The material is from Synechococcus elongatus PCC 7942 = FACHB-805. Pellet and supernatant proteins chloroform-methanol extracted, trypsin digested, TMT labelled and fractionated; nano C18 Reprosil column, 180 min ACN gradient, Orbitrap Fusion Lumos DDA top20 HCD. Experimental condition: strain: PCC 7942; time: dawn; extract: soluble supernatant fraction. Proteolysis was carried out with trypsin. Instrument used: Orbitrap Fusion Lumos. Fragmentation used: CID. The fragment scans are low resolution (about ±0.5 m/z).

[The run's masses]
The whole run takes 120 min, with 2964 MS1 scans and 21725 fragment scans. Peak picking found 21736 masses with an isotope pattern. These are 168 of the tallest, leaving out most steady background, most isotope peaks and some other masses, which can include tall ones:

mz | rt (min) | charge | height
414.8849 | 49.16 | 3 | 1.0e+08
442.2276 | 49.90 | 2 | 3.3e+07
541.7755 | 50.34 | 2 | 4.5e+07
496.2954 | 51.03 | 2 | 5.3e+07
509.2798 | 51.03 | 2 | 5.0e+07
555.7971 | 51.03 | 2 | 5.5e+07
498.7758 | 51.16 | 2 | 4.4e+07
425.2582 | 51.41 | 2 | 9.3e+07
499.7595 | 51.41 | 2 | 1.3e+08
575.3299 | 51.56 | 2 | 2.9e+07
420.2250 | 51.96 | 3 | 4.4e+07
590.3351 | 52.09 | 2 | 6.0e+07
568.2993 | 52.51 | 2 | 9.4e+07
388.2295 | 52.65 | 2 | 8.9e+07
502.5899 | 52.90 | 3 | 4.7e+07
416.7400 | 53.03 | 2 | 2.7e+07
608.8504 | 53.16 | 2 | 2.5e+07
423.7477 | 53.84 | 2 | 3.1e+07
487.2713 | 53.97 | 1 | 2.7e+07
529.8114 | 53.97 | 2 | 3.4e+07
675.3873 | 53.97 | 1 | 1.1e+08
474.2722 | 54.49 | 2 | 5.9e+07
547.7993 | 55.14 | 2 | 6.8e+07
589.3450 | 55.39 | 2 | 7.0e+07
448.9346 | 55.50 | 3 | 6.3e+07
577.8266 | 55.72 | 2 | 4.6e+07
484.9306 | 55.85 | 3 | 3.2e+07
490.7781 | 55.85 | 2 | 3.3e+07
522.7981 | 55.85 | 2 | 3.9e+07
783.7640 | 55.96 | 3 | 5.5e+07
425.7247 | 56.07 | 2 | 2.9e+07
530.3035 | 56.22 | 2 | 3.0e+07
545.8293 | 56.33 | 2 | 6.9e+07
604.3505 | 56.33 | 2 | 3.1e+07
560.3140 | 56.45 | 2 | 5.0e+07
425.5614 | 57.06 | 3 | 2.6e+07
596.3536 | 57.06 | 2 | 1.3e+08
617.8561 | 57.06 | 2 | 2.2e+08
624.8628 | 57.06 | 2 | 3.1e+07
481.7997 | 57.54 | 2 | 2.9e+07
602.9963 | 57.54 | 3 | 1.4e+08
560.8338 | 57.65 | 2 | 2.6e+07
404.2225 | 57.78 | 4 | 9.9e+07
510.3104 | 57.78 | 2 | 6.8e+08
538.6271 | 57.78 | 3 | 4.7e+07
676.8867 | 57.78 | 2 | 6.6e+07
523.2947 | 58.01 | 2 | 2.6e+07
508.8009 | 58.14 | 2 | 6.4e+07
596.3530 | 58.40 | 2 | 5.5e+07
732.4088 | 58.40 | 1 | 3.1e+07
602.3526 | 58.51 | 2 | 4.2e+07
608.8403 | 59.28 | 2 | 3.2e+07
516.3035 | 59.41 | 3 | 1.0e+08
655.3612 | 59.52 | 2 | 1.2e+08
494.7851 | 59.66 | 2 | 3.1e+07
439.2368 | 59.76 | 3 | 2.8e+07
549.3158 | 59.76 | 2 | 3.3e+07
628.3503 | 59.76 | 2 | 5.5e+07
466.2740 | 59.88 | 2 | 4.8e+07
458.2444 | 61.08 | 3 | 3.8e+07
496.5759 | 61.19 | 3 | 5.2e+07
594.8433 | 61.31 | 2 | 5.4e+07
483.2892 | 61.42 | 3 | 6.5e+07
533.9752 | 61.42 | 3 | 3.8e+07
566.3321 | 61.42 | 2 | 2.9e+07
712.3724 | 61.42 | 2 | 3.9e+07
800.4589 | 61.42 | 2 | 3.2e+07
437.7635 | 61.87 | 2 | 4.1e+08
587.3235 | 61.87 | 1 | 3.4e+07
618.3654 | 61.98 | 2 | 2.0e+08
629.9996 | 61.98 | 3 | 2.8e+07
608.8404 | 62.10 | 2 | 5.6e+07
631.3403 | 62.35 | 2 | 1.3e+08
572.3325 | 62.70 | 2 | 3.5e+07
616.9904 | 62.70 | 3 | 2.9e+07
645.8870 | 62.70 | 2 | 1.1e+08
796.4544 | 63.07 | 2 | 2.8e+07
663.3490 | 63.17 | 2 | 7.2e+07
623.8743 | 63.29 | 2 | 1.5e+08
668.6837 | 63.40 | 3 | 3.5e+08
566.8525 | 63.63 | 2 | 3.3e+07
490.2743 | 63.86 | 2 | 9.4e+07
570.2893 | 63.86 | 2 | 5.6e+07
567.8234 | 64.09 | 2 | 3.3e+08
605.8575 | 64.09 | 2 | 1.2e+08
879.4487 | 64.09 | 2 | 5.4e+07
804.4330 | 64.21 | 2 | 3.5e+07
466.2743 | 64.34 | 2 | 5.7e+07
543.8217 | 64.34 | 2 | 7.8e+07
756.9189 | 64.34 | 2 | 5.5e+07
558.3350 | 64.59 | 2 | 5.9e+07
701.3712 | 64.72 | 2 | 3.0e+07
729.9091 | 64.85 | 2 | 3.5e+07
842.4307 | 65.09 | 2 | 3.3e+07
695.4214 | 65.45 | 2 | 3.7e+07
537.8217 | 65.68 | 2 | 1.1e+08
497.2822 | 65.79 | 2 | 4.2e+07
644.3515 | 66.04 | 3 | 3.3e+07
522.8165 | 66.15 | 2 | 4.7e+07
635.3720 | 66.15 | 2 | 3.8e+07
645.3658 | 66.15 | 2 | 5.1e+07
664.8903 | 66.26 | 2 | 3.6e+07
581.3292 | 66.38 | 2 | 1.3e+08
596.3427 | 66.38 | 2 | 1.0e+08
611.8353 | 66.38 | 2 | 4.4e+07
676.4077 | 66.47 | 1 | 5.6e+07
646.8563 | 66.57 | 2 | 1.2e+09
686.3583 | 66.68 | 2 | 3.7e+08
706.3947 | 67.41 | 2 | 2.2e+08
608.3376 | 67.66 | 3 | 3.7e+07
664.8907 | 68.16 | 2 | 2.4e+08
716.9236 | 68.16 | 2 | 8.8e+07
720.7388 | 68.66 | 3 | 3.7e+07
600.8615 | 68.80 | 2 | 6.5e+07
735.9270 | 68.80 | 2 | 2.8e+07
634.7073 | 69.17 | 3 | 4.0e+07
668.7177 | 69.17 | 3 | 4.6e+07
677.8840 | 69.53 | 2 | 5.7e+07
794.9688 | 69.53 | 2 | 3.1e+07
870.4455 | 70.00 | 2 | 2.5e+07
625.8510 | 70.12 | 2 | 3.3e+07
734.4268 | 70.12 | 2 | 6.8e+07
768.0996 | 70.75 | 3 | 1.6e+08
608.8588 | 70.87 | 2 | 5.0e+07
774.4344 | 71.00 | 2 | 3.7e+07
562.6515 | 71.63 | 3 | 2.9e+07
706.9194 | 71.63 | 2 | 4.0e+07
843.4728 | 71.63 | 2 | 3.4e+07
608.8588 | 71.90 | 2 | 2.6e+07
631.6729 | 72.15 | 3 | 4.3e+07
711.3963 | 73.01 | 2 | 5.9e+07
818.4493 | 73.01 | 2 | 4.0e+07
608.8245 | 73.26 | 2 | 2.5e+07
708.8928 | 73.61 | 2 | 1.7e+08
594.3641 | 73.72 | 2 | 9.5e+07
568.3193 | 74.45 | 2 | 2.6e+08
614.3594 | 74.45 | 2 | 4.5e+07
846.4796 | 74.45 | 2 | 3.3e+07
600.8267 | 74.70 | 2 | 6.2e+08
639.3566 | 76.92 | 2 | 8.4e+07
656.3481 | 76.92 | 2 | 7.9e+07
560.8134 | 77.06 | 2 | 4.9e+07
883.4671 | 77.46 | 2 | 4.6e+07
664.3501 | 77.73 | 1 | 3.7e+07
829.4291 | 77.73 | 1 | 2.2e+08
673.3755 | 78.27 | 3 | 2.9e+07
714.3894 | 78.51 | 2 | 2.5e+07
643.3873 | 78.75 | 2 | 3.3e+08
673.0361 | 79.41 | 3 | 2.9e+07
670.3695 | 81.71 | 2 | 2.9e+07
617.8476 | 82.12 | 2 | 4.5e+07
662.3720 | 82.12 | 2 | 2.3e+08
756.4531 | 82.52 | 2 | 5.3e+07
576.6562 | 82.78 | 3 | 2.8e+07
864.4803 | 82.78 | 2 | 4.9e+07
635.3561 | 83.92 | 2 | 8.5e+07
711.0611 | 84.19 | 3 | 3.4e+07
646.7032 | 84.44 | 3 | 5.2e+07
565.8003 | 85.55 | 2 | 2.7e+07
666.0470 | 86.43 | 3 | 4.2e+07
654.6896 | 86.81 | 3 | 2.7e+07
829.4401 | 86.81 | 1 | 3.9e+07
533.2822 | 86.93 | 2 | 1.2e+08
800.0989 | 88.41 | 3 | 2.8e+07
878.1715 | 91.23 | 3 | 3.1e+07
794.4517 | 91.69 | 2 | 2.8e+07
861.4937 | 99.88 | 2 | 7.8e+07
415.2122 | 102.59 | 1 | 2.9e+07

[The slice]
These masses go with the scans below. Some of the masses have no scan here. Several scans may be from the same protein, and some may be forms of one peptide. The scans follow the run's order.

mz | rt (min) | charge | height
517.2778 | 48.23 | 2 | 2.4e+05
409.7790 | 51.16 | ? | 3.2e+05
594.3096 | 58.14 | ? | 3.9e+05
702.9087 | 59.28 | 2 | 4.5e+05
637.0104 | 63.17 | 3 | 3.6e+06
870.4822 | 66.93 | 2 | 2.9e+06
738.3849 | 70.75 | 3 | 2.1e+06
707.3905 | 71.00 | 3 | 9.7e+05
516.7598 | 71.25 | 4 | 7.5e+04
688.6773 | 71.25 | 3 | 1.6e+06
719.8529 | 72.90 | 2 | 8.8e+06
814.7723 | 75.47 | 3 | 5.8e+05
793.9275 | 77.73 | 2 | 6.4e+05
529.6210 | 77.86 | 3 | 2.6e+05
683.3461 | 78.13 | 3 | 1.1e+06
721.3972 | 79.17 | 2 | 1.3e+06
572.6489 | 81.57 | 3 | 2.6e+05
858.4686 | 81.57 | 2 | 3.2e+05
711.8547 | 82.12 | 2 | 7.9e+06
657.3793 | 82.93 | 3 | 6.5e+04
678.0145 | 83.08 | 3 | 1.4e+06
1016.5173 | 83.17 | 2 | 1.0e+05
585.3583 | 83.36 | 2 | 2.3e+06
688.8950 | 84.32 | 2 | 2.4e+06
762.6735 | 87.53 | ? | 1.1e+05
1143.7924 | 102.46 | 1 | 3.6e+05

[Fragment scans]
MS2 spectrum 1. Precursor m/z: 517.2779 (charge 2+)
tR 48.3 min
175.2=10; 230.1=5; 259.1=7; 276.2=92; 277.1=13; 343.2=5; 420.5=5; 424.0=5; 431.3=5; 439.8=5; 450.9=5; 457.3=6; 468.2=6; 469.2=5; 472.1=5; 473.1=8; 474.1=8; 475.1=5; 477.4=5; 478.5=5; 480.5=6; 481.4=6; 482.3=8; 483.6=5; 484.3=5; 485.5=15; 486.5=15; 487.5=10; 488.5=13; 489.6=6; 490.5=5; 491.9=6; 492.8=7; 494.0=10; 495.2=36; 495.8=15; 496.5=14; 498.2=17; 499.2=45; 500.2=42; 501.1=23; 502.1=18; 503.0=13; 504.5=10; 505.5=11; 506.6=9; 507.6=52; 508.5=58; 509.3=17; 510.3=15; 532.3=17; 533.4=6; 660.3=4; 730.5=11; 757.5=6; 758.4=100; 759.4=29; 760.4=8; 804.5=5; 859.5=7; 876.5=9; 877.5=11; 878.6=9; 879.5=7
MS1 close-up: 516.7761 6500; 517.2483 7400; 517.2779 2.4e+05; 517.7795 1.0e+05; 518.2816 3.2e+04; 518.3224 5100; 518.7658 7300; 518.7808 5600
Likeliest peptide: [TMT6plex]-SGGTPETR 99%
Assignments: 758.4 b6, 276.2 y2, 508.5 p-H2O²⁺, 759.4 b6 iso1, 532.3 b4, 175.2 y1, 859.5 b7, 259.1 y2-NH3, 533.4 b4 iso1, 484.3 y4-H2O, 431.3 b3, 660.3 y6

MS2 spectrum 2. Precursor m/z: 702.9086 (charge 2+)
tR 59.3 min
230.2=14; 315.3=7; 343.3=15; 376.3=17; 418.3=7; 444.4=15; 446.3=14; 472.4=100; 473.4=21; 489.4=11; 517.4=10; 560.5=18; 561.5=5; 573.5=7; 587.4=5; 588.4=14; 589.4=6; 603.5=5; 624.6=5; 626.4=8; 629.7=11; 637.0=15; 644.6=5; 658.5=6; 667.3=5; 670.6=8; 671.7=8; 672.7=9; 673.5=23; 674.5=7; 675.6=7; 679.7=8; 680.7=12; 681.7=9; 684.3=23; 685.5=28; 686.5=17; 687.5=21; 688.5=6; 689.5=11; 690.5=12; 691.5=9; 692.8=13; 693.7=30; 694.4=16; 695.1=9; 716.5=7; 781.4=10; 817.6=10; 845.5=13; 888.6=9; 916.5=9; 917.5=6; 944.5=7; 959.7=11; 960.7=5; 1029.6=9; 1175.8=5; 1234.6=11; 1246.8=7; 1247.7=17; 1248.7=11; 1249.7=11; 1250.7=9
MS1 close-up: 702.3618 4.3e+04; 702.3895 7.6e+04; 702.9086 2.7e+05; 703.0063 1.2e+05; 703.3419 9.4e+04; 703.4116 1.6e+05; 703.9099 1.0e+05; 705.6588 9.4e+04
Likeliest peptide: [TMT6plex]-SEAAQEALK[TMT6plex] 99%
Assignments: 472.4 y2-NH3, 693.7 p-H2O²⁺, 473.4 y2-NH3 iso1, 560.5 y3, 376.3 y1, 588.4 b4, 446.3 b2, 845.5 b6, 689.5 y4, 489.4 y2, 959.7 y7, 517.4 b3, 817.6 y5, 916.5 b7, 1029.6 b8, 888.6 y6, 716.5 b5, 418.3 a2, 589.4 b4 iso1, 917.5 b7 iso1, 960.7 y7 iso1, 561.5 y3 iso1

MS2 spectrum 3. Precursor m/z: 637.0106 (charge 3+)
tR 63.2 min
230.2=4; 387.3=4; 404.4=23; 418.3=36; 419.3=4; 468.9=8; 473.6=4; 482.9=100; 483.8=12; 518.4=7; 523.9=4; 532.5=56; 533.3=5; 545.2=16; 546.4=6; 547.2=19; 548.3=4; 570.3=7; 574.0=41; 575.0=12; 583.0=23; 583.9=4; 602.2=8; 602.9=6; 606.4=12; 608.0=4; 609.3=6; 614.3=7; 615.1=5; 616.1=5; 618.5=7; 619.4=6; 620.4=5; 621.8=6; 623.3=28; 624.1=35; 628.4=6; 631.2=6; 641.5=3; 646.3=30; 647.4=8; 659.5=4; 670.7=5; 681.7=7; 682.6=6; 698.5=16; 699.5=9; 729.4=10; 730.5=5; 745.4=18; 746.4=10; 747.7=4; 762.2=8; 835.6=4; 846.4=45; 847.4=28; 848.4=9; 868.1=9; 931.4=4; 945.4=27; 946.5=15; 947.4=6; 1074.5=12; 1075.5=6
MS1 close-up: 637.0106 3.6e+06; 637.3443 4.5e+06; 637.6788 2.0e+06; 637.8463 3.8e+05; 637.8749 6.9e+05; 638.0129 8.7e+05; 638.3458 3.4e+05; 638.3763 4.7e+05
Likeliest peptide: [TMT6plex]-LVQAGHEVTVVC[Carbamidomethyl]PDR 99%
Assignments: 482.9 b7²⁺, 532.5 b8²⁺, 846.4 y7, 574.0 b9-H2O²⁺, 418.3 b6²⁺, 646.3 y5, 623.3 b10-H2O²⁺ or b4-H2O, 847.4 y7 iso1, 945.4 y8, 583.0 b9²⁺, 547.2 y4, 745.4 y6, 698.5 b5, 946.5 y8 iso1, 1074.5 y9, 606.4 y10²⁺, 746.4 y6 iso1, 868.1 b14²⁺, 699.5 b5 iso1, 647.4 y5 iso1, 570.3 b3, 1075.5 y9 iso1, 548.3 y4 iso1, 835.6 b6, 387.3 y3, 641.5 b4

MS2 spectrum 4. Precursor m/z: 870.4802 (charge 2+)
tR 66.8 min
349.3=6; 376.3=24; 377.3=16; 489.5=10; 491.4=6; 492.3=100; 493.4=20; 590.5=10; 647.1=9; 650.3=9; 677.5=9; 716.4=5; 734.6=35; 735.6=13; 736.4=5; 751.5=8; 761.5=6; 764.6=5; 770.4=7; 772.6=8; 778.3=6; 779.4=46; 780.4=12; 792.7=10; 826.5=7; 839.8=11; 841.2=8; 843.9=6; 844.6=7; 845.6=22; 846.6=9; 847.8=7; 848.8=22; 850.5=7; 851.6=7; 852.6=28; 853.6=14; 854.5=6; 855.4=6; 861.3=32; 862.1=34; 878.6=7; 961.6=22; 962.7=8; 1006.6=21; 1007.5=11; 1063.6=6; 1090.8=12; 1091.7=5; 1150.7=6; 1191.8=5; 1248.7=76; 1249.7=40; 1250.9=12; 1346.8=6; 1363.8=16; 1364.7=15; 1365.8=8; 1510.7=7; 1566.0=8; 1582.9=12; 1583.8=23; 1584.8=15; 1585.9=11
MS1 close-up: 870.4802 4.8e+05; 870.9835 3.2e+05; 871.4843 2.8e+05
Likeliest peptide: [TMT6plex]-FN[Deamidated]GTEVQGSTLK[TMT6plex] 99%
Assignments: 492.3 b2, 1248.7 y10, 779.4 b5, 1249.7 y10 iso1, 734.6 y5, 861.3 p-H2O²⁺, 376.3 y1, 961.6 y7, 1006.6 b7, 493.4 b2 iso1, 377.3 b1, 1363.8 y11, 1364.7 b11, 735.6 y5 iso1, 780.4 b5 iso1, 1090.8 y8, 1007.5 b7 iso1, 489.5 y2, 590.5 y3, 677.5 y4, 650.3 b4, 962.7 y7 iso1, 751.5 a5, 1365.8 b11 iso1, 878.6 b6, 850.5 a6, 844.6 y6-H2O, 1063.6 b8, 1150.7 b9, 349.3 a1, 761.5 b5-H2O, 1091.7 y8 iso1, 716.4 y5-H2O, 1191.8 y9

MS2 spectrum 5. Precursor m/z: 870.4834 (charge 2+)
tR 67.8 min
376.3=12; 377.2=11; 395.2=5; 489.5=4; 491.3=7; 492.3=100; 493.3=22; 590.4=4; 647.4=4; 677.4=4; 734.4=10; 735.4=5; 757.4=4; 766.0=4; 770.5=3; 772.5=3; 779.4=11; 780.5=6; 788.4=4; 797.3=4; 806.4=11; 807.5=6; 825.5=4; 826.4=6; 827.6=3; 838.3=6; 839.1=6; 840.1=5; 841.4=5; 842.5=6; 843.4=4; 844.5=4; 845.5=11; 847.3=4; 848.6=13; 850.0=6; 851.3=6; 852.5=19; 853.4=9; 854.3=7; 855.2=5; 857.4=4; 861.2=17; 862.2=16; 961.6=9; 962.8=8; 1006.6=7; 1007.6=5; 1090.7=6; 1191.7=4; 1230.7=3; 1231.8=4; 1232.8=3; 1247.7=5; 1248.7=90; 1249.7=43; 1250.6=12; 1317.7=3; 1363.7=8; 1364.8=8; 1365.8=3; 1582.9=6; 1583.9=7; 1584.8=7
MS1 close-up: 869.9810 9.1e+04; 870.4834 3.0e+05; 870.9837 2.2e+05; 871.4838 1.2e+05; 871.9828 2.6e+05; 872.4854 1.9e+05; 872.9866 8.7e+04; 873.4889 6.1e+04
The same precursor as scan 4. Shared peaks include scan 4's y3, y4, y5, y7, y8, y9, y10 and y11.
Likeliest peptide: [TMT6plex]-FN[Deamidated]GTEVQGSTLK[TMT6plex] 99%
Assignments: 492.3 b2, 1248.7 y10, 1249.7 y10 iso1, 493.3 b2 iso1, 376.3 y1, 779.4 b5, 377.2 b1, 845.5 y6-NH3, 734.4 y5, 961.6 y7, 1364.8 b11, 1363.7 y11, 1006.6 b7, 780.5 b5 iso1, 1090.7 y8, 735.4 y5 iso1, 1007.6 b7 iso1, 677.4 y4, 590.4 y3, 489.5 y2, 1191.7 y9, 1365.8 b11 iso1, 1230.7 y10-H2O

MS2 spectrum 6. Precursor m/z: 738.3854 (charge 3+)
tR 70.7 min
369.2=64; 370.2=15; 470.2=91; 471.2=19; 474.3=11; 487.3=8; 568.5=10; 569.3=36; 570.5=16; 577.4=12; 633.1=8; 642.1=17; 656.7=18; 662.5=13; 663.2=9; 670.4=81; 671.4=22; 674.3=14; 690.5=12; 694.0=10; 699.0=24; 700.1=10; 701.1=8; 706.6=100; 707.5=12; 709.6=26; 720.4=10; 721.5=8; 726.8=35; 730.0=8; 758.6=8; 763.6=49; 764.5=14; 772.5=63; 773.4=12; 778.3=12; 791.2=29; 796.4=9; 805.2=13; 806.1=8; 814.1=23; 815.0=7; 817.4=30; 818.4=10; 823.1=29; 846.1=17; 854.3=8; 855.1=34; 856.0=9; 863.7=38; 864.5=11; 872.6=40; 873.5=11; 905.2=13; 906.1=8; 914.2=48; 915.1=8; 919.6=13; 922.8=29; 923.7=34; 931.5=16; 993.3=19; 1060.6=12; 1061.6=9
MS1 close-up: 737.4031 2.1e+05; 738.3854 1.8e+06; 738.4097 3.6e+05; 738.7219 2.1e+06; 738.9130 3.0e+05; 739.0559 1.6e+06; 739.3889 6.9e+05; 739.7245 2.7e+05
Likeliest peptide: EVFEQYK[TMT6plex]ENFTVTPPR 99%
Assignments: 470.2 y4, 670.4 y6, 369.2 y3, 772.5 b10²⁺, 763.6 b10-H2O²⁺, 914.2 b13-H2O²⁺, 872.6 b12²⁺, 863.7 b12-H2O²⁺, 569.3 y5, 855.1 y12²⁺, 817.4 y7, 823.1 b11²⁺, 791.2 y11²⁺, 709.6 y10²⁺, 699.0 b9²⁺, 814.1 b11-H2O²⁺, 671.4 y6 iso1, 471.2 y4 iso1, 993.3 y14²⁺, 642.1 b8²⁺, 570.5 y5 iso1, 931.5 y8, 370.2 y3 iso1, 919.6 y13²⁺, 778.3 b6-H2O, 577.4 b7²⁺, 1060.6 y9, 818.4 y7 iso1, 1061.6 y9 iso1, 796.4 b6

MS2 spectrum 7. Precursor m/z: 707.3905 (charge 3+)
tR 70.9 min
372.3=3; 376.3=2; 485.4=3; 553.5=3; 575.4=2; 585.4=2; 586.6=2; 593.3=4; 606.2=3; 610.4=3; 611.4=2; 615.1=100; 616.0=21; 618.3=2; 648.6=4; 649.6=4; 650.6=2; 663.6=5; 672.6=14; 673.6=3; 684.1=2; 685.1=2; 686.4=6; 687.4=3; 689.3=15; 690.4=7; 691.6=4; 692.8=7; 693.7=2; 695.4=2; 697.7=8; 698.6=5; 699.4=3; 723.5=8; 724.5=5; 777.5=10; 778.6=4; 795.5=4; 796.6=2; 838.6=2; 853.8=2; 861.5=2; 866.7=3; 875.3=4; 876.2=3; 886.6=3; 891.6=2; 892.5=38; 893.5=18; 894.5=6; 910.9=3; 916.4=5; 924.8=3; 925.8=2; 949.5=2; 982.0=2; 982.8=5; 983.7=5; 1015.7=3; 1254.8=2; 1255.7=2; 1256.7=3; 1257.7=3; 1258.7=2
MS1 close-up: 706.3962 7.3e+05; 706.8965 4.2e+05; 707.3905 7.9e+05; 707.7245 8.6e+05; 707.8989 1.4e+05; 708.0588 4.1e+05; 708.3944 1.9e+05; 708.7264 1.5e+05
Likeliest peptide: [TMT6plex]-AALYEN[Deamidated]GRESITITVPR 99%
Assignments: 615.1 y11²⁺, 892.5 b6, 893.5 b6 iso1, 672.6 y12²⁺, 777.5 b5, 686.4 y6, 648.6 b4, 778.6 b5 iso1, 553.5 b8²⁺, 687.4 y6 iso1, 485.4 b3, 886.6 y8, 1015.7 y9, 372.3 b2, 949.5 b7, 586.6 y10²⁺, 585.4 y5

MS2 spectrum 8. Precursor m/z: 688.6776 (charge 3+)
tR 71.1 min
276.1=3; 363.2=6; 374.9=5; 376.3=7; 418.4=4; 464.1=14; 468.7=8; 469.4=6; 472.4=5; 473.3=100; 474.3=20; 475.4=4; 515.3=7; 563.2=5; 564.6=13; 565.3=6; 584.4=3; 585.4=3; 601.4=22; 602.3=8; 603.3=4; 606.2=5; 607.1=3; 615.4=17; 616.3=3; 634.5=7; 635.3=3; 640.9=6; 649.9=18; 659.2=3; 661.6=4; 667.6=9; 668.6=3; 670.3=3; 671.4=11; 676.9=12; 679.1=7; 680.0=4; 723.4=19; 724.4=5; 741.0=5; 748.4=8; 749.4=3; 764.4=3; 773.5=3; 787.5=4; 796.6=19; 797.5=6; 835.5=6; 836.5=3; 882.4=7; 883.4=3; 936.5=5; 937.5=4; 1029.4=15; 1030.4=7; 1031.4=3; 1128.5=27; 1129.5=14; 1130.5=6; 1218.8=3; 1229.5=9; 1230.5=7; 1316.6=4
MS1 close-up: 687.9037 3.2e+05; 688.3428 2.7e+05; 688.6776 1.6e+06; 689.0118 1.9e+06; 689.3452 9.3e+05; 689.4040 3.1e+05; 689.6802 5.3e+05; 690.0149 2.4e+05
Likeliest peptide: [TMT6plex]-M[Oxidation]GFDDAFVTSM[Oxidation]QPK[TMT6plex] 99%
Assignments: 473.3 y2, 1128.5 b8, 601.4 y3, 474.3 y2 iso1, 723.4 b11-H2O²⁺, 796.6 b12²⁺, 649.9 b10-H2O²⁺, 615.4 b9²⁺, 1029.4 b7, 1129.5 b8 iso1, 564.6 b8²⁺, 1229.5 b9, 602.3 y3 iso1, 748.4 y4, 376.3 y1, 1030.4 b7 iso1, 1230.5 b9 iso1, 882.4 b6, 515.3 b7²⁺, 835.5 y5, 563.2 b3-H2O, 936.5 y6, 1316.6 b10, 937.5 y6 iso1, 749.4 y4 iso1, 836.5 y5 iso1, 883.4 b6 iso1

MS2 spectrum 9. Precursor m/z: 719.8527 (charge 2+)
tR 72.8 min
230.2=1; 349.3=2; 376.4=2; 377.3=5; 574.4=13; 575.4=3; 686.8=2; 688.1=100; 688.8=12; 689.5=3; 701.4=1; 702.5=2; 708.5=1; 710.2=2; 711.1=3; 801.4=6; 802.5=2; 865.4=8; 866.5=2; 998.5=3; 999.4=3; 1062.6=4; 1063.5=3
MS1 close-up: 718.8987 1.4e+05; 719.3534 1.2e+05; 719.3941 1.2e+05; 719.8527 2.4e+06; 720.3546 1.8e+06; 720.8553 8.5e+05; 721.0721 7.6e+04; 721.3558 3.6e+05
Likeliest peptide: [TMT6plex]-FPM[Oxidation]EDWVGGR 90%
Assignments: 574.4 y5, 865.4 b5, 801.4 y7-NH3, 377.3 b1, 1062.6 y9, 575.4 y5 iso1, 689.5 y6, 711.1 p-H2O²⁺, 1063.5 y9 iso1, 866.5 b5 iso1, 802.5 y7-NH3 iso1, 349.3 a1

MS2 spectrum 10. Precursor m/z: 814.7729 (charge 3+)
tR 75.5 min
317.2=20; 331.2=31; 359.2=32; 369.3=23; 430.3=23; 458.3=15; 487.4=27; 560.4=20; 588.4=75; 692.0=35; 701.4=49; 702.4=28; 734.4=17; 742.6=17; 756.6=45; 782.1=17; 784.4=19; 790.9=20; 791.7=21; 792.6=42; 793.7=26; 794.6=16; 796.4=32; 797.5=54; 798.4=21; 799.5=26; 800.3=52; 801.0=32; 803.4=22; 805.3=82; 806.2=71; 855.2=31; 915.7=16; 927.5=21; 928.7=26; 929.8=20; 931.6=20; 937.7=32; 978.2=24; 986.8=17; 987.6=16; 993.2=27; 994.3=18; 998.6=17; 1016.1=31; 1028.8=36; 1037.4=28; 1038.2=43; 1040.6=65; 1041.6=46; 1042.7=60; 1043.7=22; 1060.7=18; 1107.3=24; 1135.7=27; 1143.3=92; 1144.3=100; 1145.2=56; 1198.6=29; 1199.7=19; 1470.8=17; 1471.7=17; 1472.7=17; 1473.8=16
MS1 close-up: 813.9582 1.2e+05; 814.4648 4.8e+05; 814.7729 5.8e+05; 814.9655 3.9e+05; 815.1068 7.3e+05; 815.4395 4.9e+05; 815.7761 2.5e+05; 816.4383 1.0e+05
Relative to scan 6, the neutral mass is about 229.16 Da heavier. The peaks in common include scan 6's y3, y8, y9, y11²⁺, y12²⁺ and y14²⁺. Moved by the same mass, divided by the ion's charge: scan 6's b7²⁺ to 692.0, b8²⁺ to 756.6, b11²⁺ to 937.7.
Likeliest peptide: [TMT6plex]-EVFEQYK[TMT6plex]ENFTVTPPR 99%
Assignments: 1042.7 y15²⁺, 756.6 b8²⁺, 1028.8 b13-H2O²⁺, 692.0 b7²⁺, 937.7 b11²⁺, 359.2 b1, 855.2 y12²⁺, 331.2 a1, 1037.4 b13²⁺, 993.2 y14²⁺, 928.7 b11-H2O²⁺, 799.5 y7-H2O, 978.2 b12-H2O²⁺, 430.3 a2, 369.3 y3, 931.6 y8, 790.9 y11²⁺, 1060.7 y9, 734.4 b4, 782.1 y11-H2O²⁺, 458.3 b2

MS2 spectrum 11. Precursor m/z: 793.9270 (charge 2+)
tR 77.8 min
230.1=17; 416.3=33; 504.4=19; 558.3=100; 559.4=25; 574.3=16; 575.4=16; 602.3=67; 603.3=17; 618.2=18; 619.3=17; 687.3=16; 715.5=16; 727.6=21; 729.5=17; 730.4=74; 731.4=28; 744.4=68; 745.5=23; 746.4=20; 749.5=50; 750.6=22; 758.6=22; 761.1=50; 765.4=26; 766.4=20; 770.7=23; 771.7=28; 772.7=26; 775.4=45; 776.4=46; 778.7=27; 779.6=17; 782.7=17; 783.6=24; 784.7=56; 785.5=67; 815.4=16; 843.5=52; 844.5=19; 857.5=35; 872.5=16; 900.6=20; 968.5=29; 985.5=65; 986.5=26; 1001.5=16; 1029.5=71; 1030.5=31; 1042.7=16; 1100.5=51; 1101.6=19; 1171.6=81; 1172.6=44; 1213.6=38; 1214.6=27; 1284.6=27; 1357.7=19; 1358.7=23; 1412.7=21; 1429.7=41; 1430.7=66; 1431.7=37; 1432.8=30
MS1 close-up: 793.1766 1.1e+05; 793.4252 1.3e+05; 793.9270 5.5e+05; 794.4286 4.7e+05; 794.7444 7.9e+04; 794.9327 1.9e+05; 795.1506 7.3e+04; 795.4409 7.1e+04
Likeliest peptide: [TMT6plex]-WGEQIGEALAQR 99%
Assignments: 558.3 y5, 1171.6 y11, 730.4 b4, 1029.5 b7, 744.4 y7, 602.3 b3, 985.5 y9, 784.7 p-H2O²⁺, 843.5 b5, 1100.5 b8, 1172.6 y11 iso1, 1213.6 b9, 857.5 y8, 416.3 b1, 1030.5 b7 iso1, 968.5 y9-NH3, 731.4 b4 iso1, 1214.6 b9 iso1, 1284.6 b10, 986.5 y9 iso1, 559.4 y5 iso1, 745.5 y7 iso1, 1412.7 b11, 900.6 b6, 844.5 b5 iso1, 1101.6 b8 iso1, 603.3 b3 iso1, 815.4 a5, 687.3 y6, 1001.5 a7, 574.3 a3, 872.5 a6

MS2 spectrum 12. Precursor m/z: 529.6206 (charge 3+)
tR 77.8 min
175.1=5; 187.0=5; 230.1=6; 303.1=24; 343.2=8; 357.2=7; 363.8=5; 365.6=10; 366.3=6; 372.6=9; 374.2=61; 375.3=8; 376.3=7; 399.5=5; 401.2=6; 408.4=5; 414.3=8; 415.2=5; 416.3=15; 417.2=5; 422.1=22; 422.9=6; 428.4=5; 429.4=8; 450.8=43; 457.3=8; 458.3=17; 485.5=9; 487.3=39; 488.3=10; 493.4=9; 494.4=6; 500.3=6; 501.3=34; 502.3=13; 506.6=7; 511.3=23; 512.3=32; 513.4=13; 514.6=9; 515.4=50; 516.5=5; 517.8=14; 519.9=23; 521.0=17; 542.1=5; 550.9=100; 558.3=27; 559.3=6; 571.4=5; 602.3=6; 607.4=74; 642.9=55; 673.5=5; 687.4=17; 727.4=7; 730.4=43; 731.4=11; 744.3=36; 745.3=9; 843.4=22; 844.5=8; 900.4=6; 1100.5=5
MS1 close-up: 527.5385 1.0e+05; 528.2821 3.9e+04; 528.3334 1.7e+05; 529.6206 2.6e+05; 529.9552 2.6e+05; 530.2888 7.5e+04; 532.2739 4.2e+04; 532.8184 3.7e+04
The same neutral mass as scan 11, in a different charge state and at about the same time. The peaks in common include that scan's b3, b4, b5, b6, b8, y5, y6 and y7.
Likeliest peptide: [TMT6plex]-WGEQIGEALAQR 99%
Assignments: 550.9 b8²⁺, 607.4 b9²⁺, 374.2 y3, 642.9 b10²⁺, 515.4 b7²⁺, 450.8 b6²⁺, 730.4 b4, 487.3 y4, 744.3 y7, 558.3 y5, 303.1 y2, 843.4 b5, 687.4 y6, 416.3 b1, 731.4 b4 iso1, 365.6 b4²⁺, 488.3 y4 iso1, 493.4 y9²⁺, 745.3 y7 iso1, 372.6 y7²⁺, 844.5 b5 iso1, 375.3 y3 iso1, 429.4 y8²⁺, 357.2 y3-NH3, 559.3 y5 iso1, 900.4 b6, 602.3 b3, 175.1 y1, 363.8 y7-H2O²⁺, 1100.5 b8, 417.2 b1 iso1

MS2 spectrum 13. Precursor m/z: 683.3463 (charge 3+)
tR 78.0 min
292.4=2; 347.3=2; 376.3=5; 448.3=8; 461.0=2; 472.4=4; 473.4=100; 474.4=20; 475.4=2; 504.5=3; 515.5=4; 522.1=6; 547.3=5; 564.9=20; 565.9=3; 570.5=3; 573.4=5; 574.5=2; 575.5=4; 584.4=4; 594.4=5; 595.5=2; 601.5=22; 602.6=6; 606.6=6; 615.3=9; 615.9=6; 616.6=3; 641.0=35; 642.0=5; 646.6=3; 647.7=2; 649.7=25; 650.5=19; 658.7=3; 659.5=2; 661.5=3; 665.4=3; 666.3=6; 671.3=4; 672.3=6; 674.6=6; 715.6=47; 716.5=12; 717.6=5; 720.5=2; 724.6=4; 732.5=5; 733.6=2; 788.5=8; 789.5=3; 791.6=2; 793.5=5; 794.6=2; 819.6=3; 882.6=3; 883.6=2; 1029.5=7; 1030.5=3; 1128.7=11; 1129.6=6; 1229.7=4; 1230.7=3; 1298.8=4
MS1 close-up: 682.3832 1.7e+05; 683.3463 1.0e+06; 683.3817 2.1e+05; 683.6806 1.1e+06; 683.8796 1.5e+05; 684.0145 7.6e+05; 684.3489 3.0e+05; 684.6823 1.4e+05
Relative to scan 8, the neutral mass is about 15.99 Da lighter. Recurring here: scan 8's b7, b8, b8²⁺, b9, b9²⁺, y1, y2 and y3. Moved by the same mass, divided by the ion's charge: that scan's b12²⁺ to 788.5, y4 to 732.5, y5 to 819.6.
Likeliest peptide: [TMT6plex]-M[Oxidation]GFDDAFVTSMQPK[TMT6plex] 99%
Assignments: 473.4 y2, 715.6 b11-H2O²⁺, 649.7 b10-H2O²⁺, 601.5 y3, 474.4 y2 iso1, 564.9 b8²⁺, 1128.7 b8, 615.3 b9²⁺, 788.5 b12²⁺, 1029.5 b7, 602.6 y3 iso1, 1129.6 b8 iso1, 732.5 y4, 376.3 y1, 1229.7 b9, 724.6 b11²⁺, 1030.5 b7 iso1, 819.6 y5, 882.6 b6, 1230.7 b9 iso1, 733.6 y4 iso1, 883.6 b6 iso1

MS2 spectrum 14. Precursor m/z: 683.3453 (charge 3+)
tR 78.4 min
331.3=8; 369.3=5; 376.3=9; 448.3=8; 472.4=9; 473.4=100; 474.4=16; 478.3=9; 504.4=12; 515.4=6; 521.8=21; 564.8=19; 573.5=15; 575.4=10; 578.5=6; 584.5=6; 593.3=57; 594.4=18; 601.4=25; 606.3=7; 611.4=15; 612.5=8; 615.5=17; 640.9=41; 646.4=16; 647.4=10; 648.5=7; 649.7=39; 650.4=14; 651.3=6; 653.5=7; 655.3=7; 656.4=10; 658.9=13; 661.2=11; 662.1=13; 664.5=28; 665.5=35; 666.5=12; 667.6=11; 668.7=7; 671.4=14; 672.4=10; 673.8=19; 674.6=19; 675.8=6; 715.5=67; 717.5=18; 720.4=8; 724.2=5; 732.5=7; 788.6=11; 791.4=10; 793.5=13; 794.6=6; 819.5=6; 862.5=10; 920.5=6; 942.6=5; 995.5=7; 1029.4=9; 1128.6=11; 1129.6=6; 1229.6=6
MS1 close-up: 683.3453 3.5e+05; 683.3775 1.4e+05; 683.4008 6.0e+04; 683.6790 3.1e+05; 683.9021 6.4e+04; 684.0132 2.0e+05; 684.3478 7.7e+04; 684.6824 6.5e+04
Same precursor as scan 13 and at about the same time. Recurring here: that scan's b9, b9²⁺, b12²⁺, y1, y2, y3, y4 and y5.
Likeliest peptide: [TMT6plex]-M[Oxidation]GFDDAFVTSMQPK[TMT6plex] 99%
Assignments: 473.4 y2, 715.5 b11-H2O²⁺ or y4-NH3, 649.7 b10-H2O²⁺, 601.4 y3, 564.8 b8²⁺, 615.5 b9²⁺, 474.4 y2 iso1, 658.9 b10²⁺, 1128.6 b8, 788.6 b12²⁺, 376.3 y1, 1029.4 b7, 732.5 y4, 606.3 b9-H2O²⁺, 920.5 y6, 819.5 y5, 1129.6 b8 iso1, 1229.6 b9, 515.4 b7²⁺

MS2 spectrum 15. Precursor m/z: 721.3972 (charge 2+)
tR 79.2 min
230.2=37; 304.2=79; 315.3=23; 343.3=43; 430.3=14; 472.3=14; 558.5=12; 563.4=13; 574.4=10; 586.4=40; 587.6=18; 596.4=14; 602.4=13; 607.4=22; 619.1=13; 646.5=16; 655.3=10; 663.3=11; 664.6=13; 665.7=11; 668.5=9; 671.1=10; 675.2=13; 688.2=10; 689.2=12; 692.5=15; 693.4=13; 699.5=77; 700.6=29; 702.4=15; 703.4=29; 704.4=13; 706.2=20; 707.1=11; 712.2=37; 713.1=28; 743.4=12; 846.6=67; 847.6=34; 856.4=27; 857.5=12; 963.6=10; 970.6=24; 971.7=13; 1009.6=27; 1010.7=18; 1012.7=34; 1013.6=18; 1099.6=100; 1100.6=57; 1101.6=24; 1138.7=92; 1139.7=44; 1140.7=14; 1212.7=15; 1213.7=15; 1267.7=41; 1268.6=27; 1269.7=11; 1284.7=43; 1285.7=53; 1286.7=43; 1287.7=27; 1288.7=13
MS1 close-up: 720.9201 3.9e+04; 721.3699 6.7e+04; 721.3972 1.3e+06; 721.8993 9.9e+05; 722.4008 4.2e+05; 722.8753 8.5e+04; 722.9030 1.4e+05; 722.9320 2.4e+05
Likeliest peptide: [TMT6plex]-ISGVLFYEER 99%
Assignments: 1099.6 y9, 1138.7 b8, 304.2 y2, 699.5 b5, 846.6 b6, 1100.6 y9 iso1, 1139.7 b8 iso1, 343.3 b1, 1267.7 b9, 586.4 b4, 712.2 p-H2O²⁺, 847.6 b6 iso1, 1012.7 y8, 700.6 b5 iso1, 856.4 y6, 1268.6 b9 iso1, 1009.6 b7, 315.3 a1, 1010.7 b7 iso1, 1013.6 y8 iso1, 587.6 b4 iso1, 596.4 y4, 430.3 b2, 743.4 y5, 558.5 a4, 857.5 y6 iso1

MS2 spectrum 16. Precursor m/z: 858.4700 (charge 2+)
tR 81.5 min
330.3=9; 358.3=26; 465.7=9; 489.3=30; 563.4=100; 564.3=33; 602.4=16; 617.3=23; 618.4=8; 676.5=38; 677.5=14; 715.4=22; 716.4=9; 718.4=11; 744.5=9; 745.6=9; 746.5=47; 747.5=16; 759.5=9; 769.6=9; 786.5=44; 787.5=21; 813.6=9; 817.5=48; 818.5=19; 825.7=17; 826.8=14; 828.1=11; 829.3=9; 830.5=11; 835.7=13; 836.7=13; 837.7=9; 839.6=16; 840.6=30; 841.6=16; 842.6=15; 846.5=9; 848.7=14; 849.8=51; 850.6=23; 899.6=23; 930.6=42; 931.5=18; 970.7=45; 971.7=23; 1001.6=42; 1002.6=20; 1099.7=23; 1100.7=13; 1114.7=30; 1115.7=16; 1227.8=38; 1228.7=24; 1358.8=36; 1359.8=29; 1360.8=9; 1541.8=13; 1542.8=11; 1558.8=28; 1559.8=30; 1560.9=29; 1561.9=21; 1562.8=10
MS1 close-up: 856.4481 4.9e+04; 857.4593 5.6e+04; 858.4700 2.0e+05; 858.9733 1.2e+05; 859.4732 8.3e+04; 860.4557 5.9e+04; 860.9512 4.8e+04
Likeliest peptide: [TMT6plex]-QMQEAIALLQGER 99%
Assignments: 849.8 p-H2O²⁺, 817.5 b5, 746.5 b4, 970.7 y9, 786.5 y7, 930.6 b6, 1001.6 b7, 1227.8 y11, 1358.8 y12, 1114.7 b8, 489.3 y4 or b2, 1359.8 y12 iso1, 358.3 b1, 1228.7 y11 iso1, 971.7 y9 iso1, 1099.7 y10, 617.3 b3, 899.6 y8, 715.4 y6, 787.5 y7 iso1, 1002.6 b7 iso1, 818.5 b5 iso1, 931.5 b6 iso1, 602.4 y5, 1115.7 b8 iso1, 747.5 b4 iso1, 1100.7 y10 iso1, 1541.8 b12, 1542.8 b12 iso1, 718.4 a4, 716.4 y6 iso1, 330.3 a1, 618.4 b3 iso1

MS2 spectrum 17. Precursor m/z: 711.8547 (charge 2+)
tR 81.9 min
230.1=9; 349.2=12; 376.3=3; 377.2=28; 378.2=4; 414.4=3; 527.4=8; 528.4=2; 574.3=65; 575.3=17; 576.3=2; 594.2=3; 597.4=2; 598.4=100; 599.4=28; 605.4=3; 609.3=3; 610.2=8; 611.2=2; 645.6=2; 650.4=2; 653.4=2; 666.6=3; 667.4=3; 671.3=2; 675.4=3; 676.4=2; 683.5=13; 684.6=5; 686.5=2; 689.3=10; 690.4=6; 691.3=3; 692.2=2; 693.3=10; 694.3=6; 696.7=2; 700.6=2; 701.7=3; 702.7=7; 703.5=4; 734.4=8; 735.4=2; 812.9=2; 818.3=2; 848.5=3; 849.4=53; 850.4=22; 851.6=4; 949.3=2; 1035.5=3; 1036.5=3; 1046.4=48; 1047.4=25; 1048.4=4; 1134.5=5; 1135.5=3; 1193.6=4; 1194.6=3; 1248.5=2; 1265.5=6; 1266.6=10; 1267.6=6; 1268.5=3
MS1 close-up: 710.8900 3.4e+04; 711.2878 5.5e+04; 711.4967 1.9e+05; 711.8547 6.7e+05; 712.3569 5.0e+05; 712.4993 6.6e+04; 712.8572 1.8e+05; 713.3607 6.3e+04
Compared with scan 9, this peptide measures about 16.00 Da lighter. The peaks in common include that scan's b1, y5 and y6. Moved by the same mass: that scan's b5 to 849.4, y9 to 1046.4.
Likeliest peptide: [TMT6plex]-FPMEDWVGGR 99%
Assignments: 574.3 y5, 849.4 b5, 1046.4 y9, 377.2 b1, 1047.4 y9 iso1, 850.4 b5 iso1, 575.3 y5 iso1, 349.2 a1, 689.3 y6, 734.4 b4, 690.4 y6 iso1, 1134.5 b7, 378.2 b1 iso1, 1035.5 b6, 1135.5 b7 iso1, 1036.5 b6 iso1, 605.4 b3, 1248.5 b9, 735.4 b4 iso1, 671.3 y6-H2O

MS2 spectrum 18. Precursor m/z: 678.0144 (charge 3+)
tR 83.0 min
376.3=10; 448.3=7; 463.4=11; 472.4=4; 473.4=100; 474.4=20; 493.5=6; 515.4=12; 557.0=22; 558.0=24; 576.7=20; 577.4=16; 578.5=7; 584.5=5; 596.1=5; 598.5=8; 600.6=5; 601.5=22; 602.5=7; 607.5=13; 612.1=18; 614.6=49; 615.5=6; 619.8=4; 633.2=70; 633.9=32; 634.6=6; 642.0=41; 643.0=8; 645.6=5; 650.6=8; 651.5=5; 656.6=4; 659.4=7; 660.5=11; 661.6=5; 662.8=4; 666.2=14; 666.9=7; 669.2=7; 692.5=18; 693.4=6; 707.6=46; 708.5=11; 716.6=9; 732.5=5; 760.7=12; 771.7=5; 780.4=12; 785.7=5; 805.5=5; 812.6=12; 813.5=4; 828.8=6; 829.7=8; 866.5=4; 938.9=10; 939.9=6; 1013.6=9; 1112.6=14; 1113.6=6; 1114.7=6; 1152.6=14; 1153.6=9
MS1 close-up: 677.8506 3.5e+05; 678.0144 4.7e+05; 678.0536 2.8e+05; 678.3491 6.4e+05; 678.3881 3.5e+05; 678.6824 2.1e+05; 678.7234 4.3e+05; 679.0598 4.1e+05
Relative to scan 14, the neutral mass is about 15.99 Da lighter. Recurring here: scan 14's y1, y2, y3 and y4. Moved by the same mass, divided by the ion's charge: scan 14's b7 to 1013.6, b8 to 1112.6, b8²⁺ to 557.0, b9²⁺ to 607.5, b12²⁺ to 780.4.
Likeliest peptide: [TMT6plex]-MGFDDAFVTSMQPK[TMT6plex] 99%
Assignments: 473.4 y2, 707.6 b11-H2O²⁺, 642.0 b10-H2O²⁺, 557.0 b8²⁺, 601.5 y3, 474.4 y2 iso1, 1112.6 b8, 607.5 b9²⁺, 780.4 b12²⁺, 376.3 y1, 1013.6 b7, 716.6 b11²⁺, 598.5 b9-H2O²⁺, 602.5 y3 iso1, 1113.6 b8 iso1, 732.5 y4, 866.5 b6

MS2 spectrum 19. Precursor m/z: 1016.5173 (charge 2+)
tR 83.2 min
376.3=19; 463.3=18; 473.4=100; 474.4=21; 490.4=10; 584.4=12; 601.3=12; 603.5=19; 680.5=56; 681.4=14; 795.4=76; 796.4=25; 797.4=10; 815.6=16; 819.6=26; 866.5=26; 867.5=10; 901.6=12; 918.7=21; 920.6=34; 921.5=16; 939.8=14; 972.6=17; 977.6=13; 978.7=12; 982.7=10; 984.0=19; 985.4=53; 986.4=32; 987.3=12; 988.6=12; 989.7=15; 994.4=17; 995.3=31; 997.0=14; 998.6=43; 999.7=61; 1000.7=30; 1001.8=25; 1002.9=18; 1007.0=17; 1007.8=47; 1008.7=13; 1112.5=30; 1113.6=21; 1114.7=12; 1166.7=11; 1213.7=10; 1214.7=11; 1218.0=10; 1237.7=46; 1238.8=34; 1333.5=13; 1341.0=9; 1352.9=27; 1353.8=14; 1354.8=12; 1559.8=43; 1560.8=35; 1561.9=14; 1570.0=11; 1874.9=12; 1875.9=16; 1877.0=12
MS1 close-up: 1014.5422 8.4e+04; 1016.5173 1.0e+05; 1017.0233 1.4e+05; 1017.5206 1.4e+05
The same neutral mass as scan 18, at another charge and at about the same time. Recurring here: scan 18's b6, b8, y1, y2 and y3.
Likeliest peptide: [TMT6plex]-MGFDDAFVTSMQPK[TMT6plex] 99%
Assignments: 473.4 y2, 795.4 b5, 680.5 b4, 1007.8 p-H2O²⁺, 1237.7 y9, 1559.8 b12, 1560.8 b12 iso1, 1238.8 y9 iso1, 920.6 y6, 1112.5 b8, 1352.9 y10, 866.5 b6, 819.6 y5, 796.4 b5 iso1, 1113.6 b8 iso1, 474.4 y2 iso1, 376.3 y1, 921.5 y6 iso1, 681.4 b4 iso1, 1353.8 y10 iso1, 601.3 y3, 1166.7 y8, 867.5 b6 iso1, 1213.7 b9

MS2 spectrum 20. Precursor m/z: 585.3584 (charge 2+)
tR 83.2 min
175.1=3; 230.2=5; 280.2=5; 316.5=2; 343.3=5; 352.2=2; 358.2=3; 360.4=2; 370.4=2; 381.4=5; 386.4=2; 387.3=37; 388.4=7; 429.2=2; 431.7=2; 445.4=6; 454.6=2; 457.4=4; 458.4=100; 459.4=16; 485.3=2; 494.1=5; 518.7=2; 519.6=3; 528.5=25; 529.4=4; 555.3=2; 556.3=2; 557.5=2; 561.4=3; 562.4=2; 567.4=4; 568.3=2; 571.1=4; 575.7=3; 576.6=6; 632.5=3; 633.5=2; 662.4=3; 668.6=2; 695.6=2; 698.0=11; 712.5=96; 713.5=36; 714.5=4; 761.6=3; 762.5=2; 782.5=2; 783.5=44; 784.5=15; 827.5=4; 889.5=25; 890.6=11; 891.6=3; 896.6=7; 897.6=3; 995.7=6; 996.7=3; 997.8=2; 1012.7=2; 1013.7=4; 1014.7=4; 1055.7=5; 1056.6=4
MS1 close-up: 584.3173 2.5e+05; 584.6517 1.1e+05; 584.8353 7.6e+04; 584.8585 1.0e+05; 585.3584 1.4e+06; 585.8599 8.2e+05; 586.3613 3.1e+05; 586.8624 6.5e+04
Likeliest peptide: [TMT6plex]-LDPLDLVR 99%
Assignments: 458.4 b2, 712.5 y6, 783.5 b5, 387.3 y3, 713.5 y6 iso1, 459.4 b2 iso1, 784.5 b5 iso1, 388.4 y3 iso1, 896.6 b6, 995.7 b7, 343.3 b1, 827.5 y7, 897.6 b6 iso1, 175.1 y1, 996.7 b7 iso1, 370.4 y3-NH3, 485.3 y4-NH3

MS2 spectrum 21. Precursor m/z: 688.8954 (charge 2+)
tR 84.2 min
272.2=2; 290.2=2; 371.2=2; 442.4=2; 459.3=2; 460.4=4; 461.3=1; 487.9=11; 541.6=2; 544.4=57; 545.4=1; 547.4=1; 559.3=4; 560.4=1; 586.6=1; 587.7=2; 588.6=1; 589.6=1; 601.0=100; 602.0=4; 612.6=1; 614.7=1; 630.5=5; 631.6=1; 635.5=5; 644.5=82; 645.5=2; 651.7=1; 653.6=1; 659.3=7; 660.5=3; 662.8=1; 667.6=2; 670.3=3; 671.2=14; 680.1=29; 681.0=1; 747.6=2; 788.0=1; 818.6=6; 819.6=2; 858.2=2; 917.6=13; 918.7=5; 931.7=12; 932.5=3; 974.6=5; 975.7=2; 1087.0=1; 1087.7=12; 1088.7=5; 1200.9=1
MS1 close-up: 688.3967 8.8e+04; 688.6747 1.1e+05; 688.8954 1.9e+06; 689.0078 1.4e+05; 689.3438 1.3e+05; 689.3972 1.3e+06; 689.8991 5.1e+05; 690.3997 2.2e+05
Likeliest peptide: [TMT6plex]-TSELSAVGLLSA 99%
Assignments: 680.1 p-H2O²⁺, 917.6 b7, 1087.7 b9, 818.6 b6, 974.6 b8, 1088.7 b9 iso1, 918.7 b7 iso1, 630.5 y7, 460.4 y5, 559.3 y6, 290.2 y3, 975.7 b8 iso1, 819.6 b6 iso1, 560.4 y6 iso1, 461.3 y5 iso1, 631.6 y7 iso1

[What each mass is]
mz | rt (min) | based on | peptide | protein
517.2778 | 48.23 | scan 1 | [TMT6plex]-SGGTPETR | pgi
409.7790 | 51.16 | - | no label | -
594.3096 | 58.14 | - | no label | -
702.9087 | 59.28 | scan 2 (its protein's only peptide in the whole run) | [TMT6plex]-SEAAQEALK[TMT6plex] | UspA domain-containing protein (Q31QD7) (rests on one peptide)
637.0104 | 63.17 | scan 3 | [TMT6plex]-LVQAGHEVTVVC[Carbamidomethyl]PDR | surE
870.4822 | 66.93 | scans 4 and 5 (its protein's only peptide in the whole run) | [TMT6plex]-FN[Deamidated]GTEVQGSTLK[TMT6plex] | RNA-binding region RNP-1 (Q31Q47) (rests on one peptide)
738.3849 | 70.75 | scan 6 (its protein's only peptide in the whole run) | EVFEQYK[TMT6plex]ENFTVTPPR | psbU (rests on one peptide)
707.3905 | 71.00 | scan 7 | [TMT6plex]-AALYEN[Deamidated]GRESITITVPR | pgi
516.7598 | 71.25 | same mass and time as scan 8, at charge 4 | [TMT6plex]-M[Oxidation]GFDDAFVTSM[Oxidation]QPK[TMT6plex] | pgi
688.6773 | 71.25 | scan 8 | [TMT6plex]-M[Oxidation]GFDDAFVTSM[Oxidation]QPK[TMT6plex] | pgi
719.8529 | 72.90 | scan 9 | [TMT6plex]-FPM[Oxidation]EDWVGGR | pgi
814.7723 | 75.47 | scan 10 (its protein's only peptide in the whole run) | [TMT6plex]-EVFEQYK[TMT6plex]ENFTVTPPR | psbU (rests on one peptide)
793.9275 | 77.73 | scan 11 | [TMT6plex]-WGEQIGEALAQR | PGM1 C-terminal domain-containing protein (Q31R67)
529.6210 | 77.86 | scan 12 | [TMT6plex]-WGEQIGEALAQR | PGM1 C-terminal domain-containing protein (Q31R67)
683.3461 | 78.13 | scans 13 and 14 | [TMT6plex]-M[Oxidation]GFDDAFVTSMQPK[TMT6plex] | pgi
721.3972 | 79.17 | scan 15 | [TMT6plex]-ISGVLFYEER | PGM1 C-terminal domain-containing protein (Q31R67)
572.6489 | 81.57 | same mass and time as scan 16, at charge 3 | [TMT6plex]-QMQEAIALLQGER | syc1184_c
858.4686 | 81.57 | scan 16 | [TMT6plex]-QMQEAIALLQGER | syc1184_c
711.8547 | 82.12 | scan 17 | [TMT6plex]-FPMEDWVGGR | pgi
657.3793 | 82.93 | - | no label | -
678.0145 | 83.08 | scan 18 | [TMT6plex]-MGFDDAFVTSMQPK[TMT6plex] | pgi
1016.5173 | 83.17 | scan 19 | [TMT6plex]-MGFDDAFVTSMQPK[TMT6plex] | pgi
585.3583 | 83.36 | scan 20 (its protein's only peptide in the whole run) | [TMT6plex]-LDPLDLVR | bioB (rests on one peptide)
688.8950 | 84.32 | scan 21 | [TMT6plex]-TSELSAVGLLSA | pgi
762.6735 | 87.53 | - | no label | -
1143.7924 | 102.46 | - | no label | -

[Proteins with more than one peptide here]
- Scans 1, 7, 8, 9, 13, 14, 17, 18, 19 and 21: 5 peptides of Glucose-6-phosphate isomerase (pgi, Q31LL0). These scans cover residues 29-42, 178-185, 229-250 and 401-417 of its 528 residues.
- Scans 11, 12 and 15: 2 peptides of PGM1 C-terminal domain-containing protein (Synpcc7942_0420, Q31R67). These scans cover residues 49-58 and 348-359 of its 521 residues.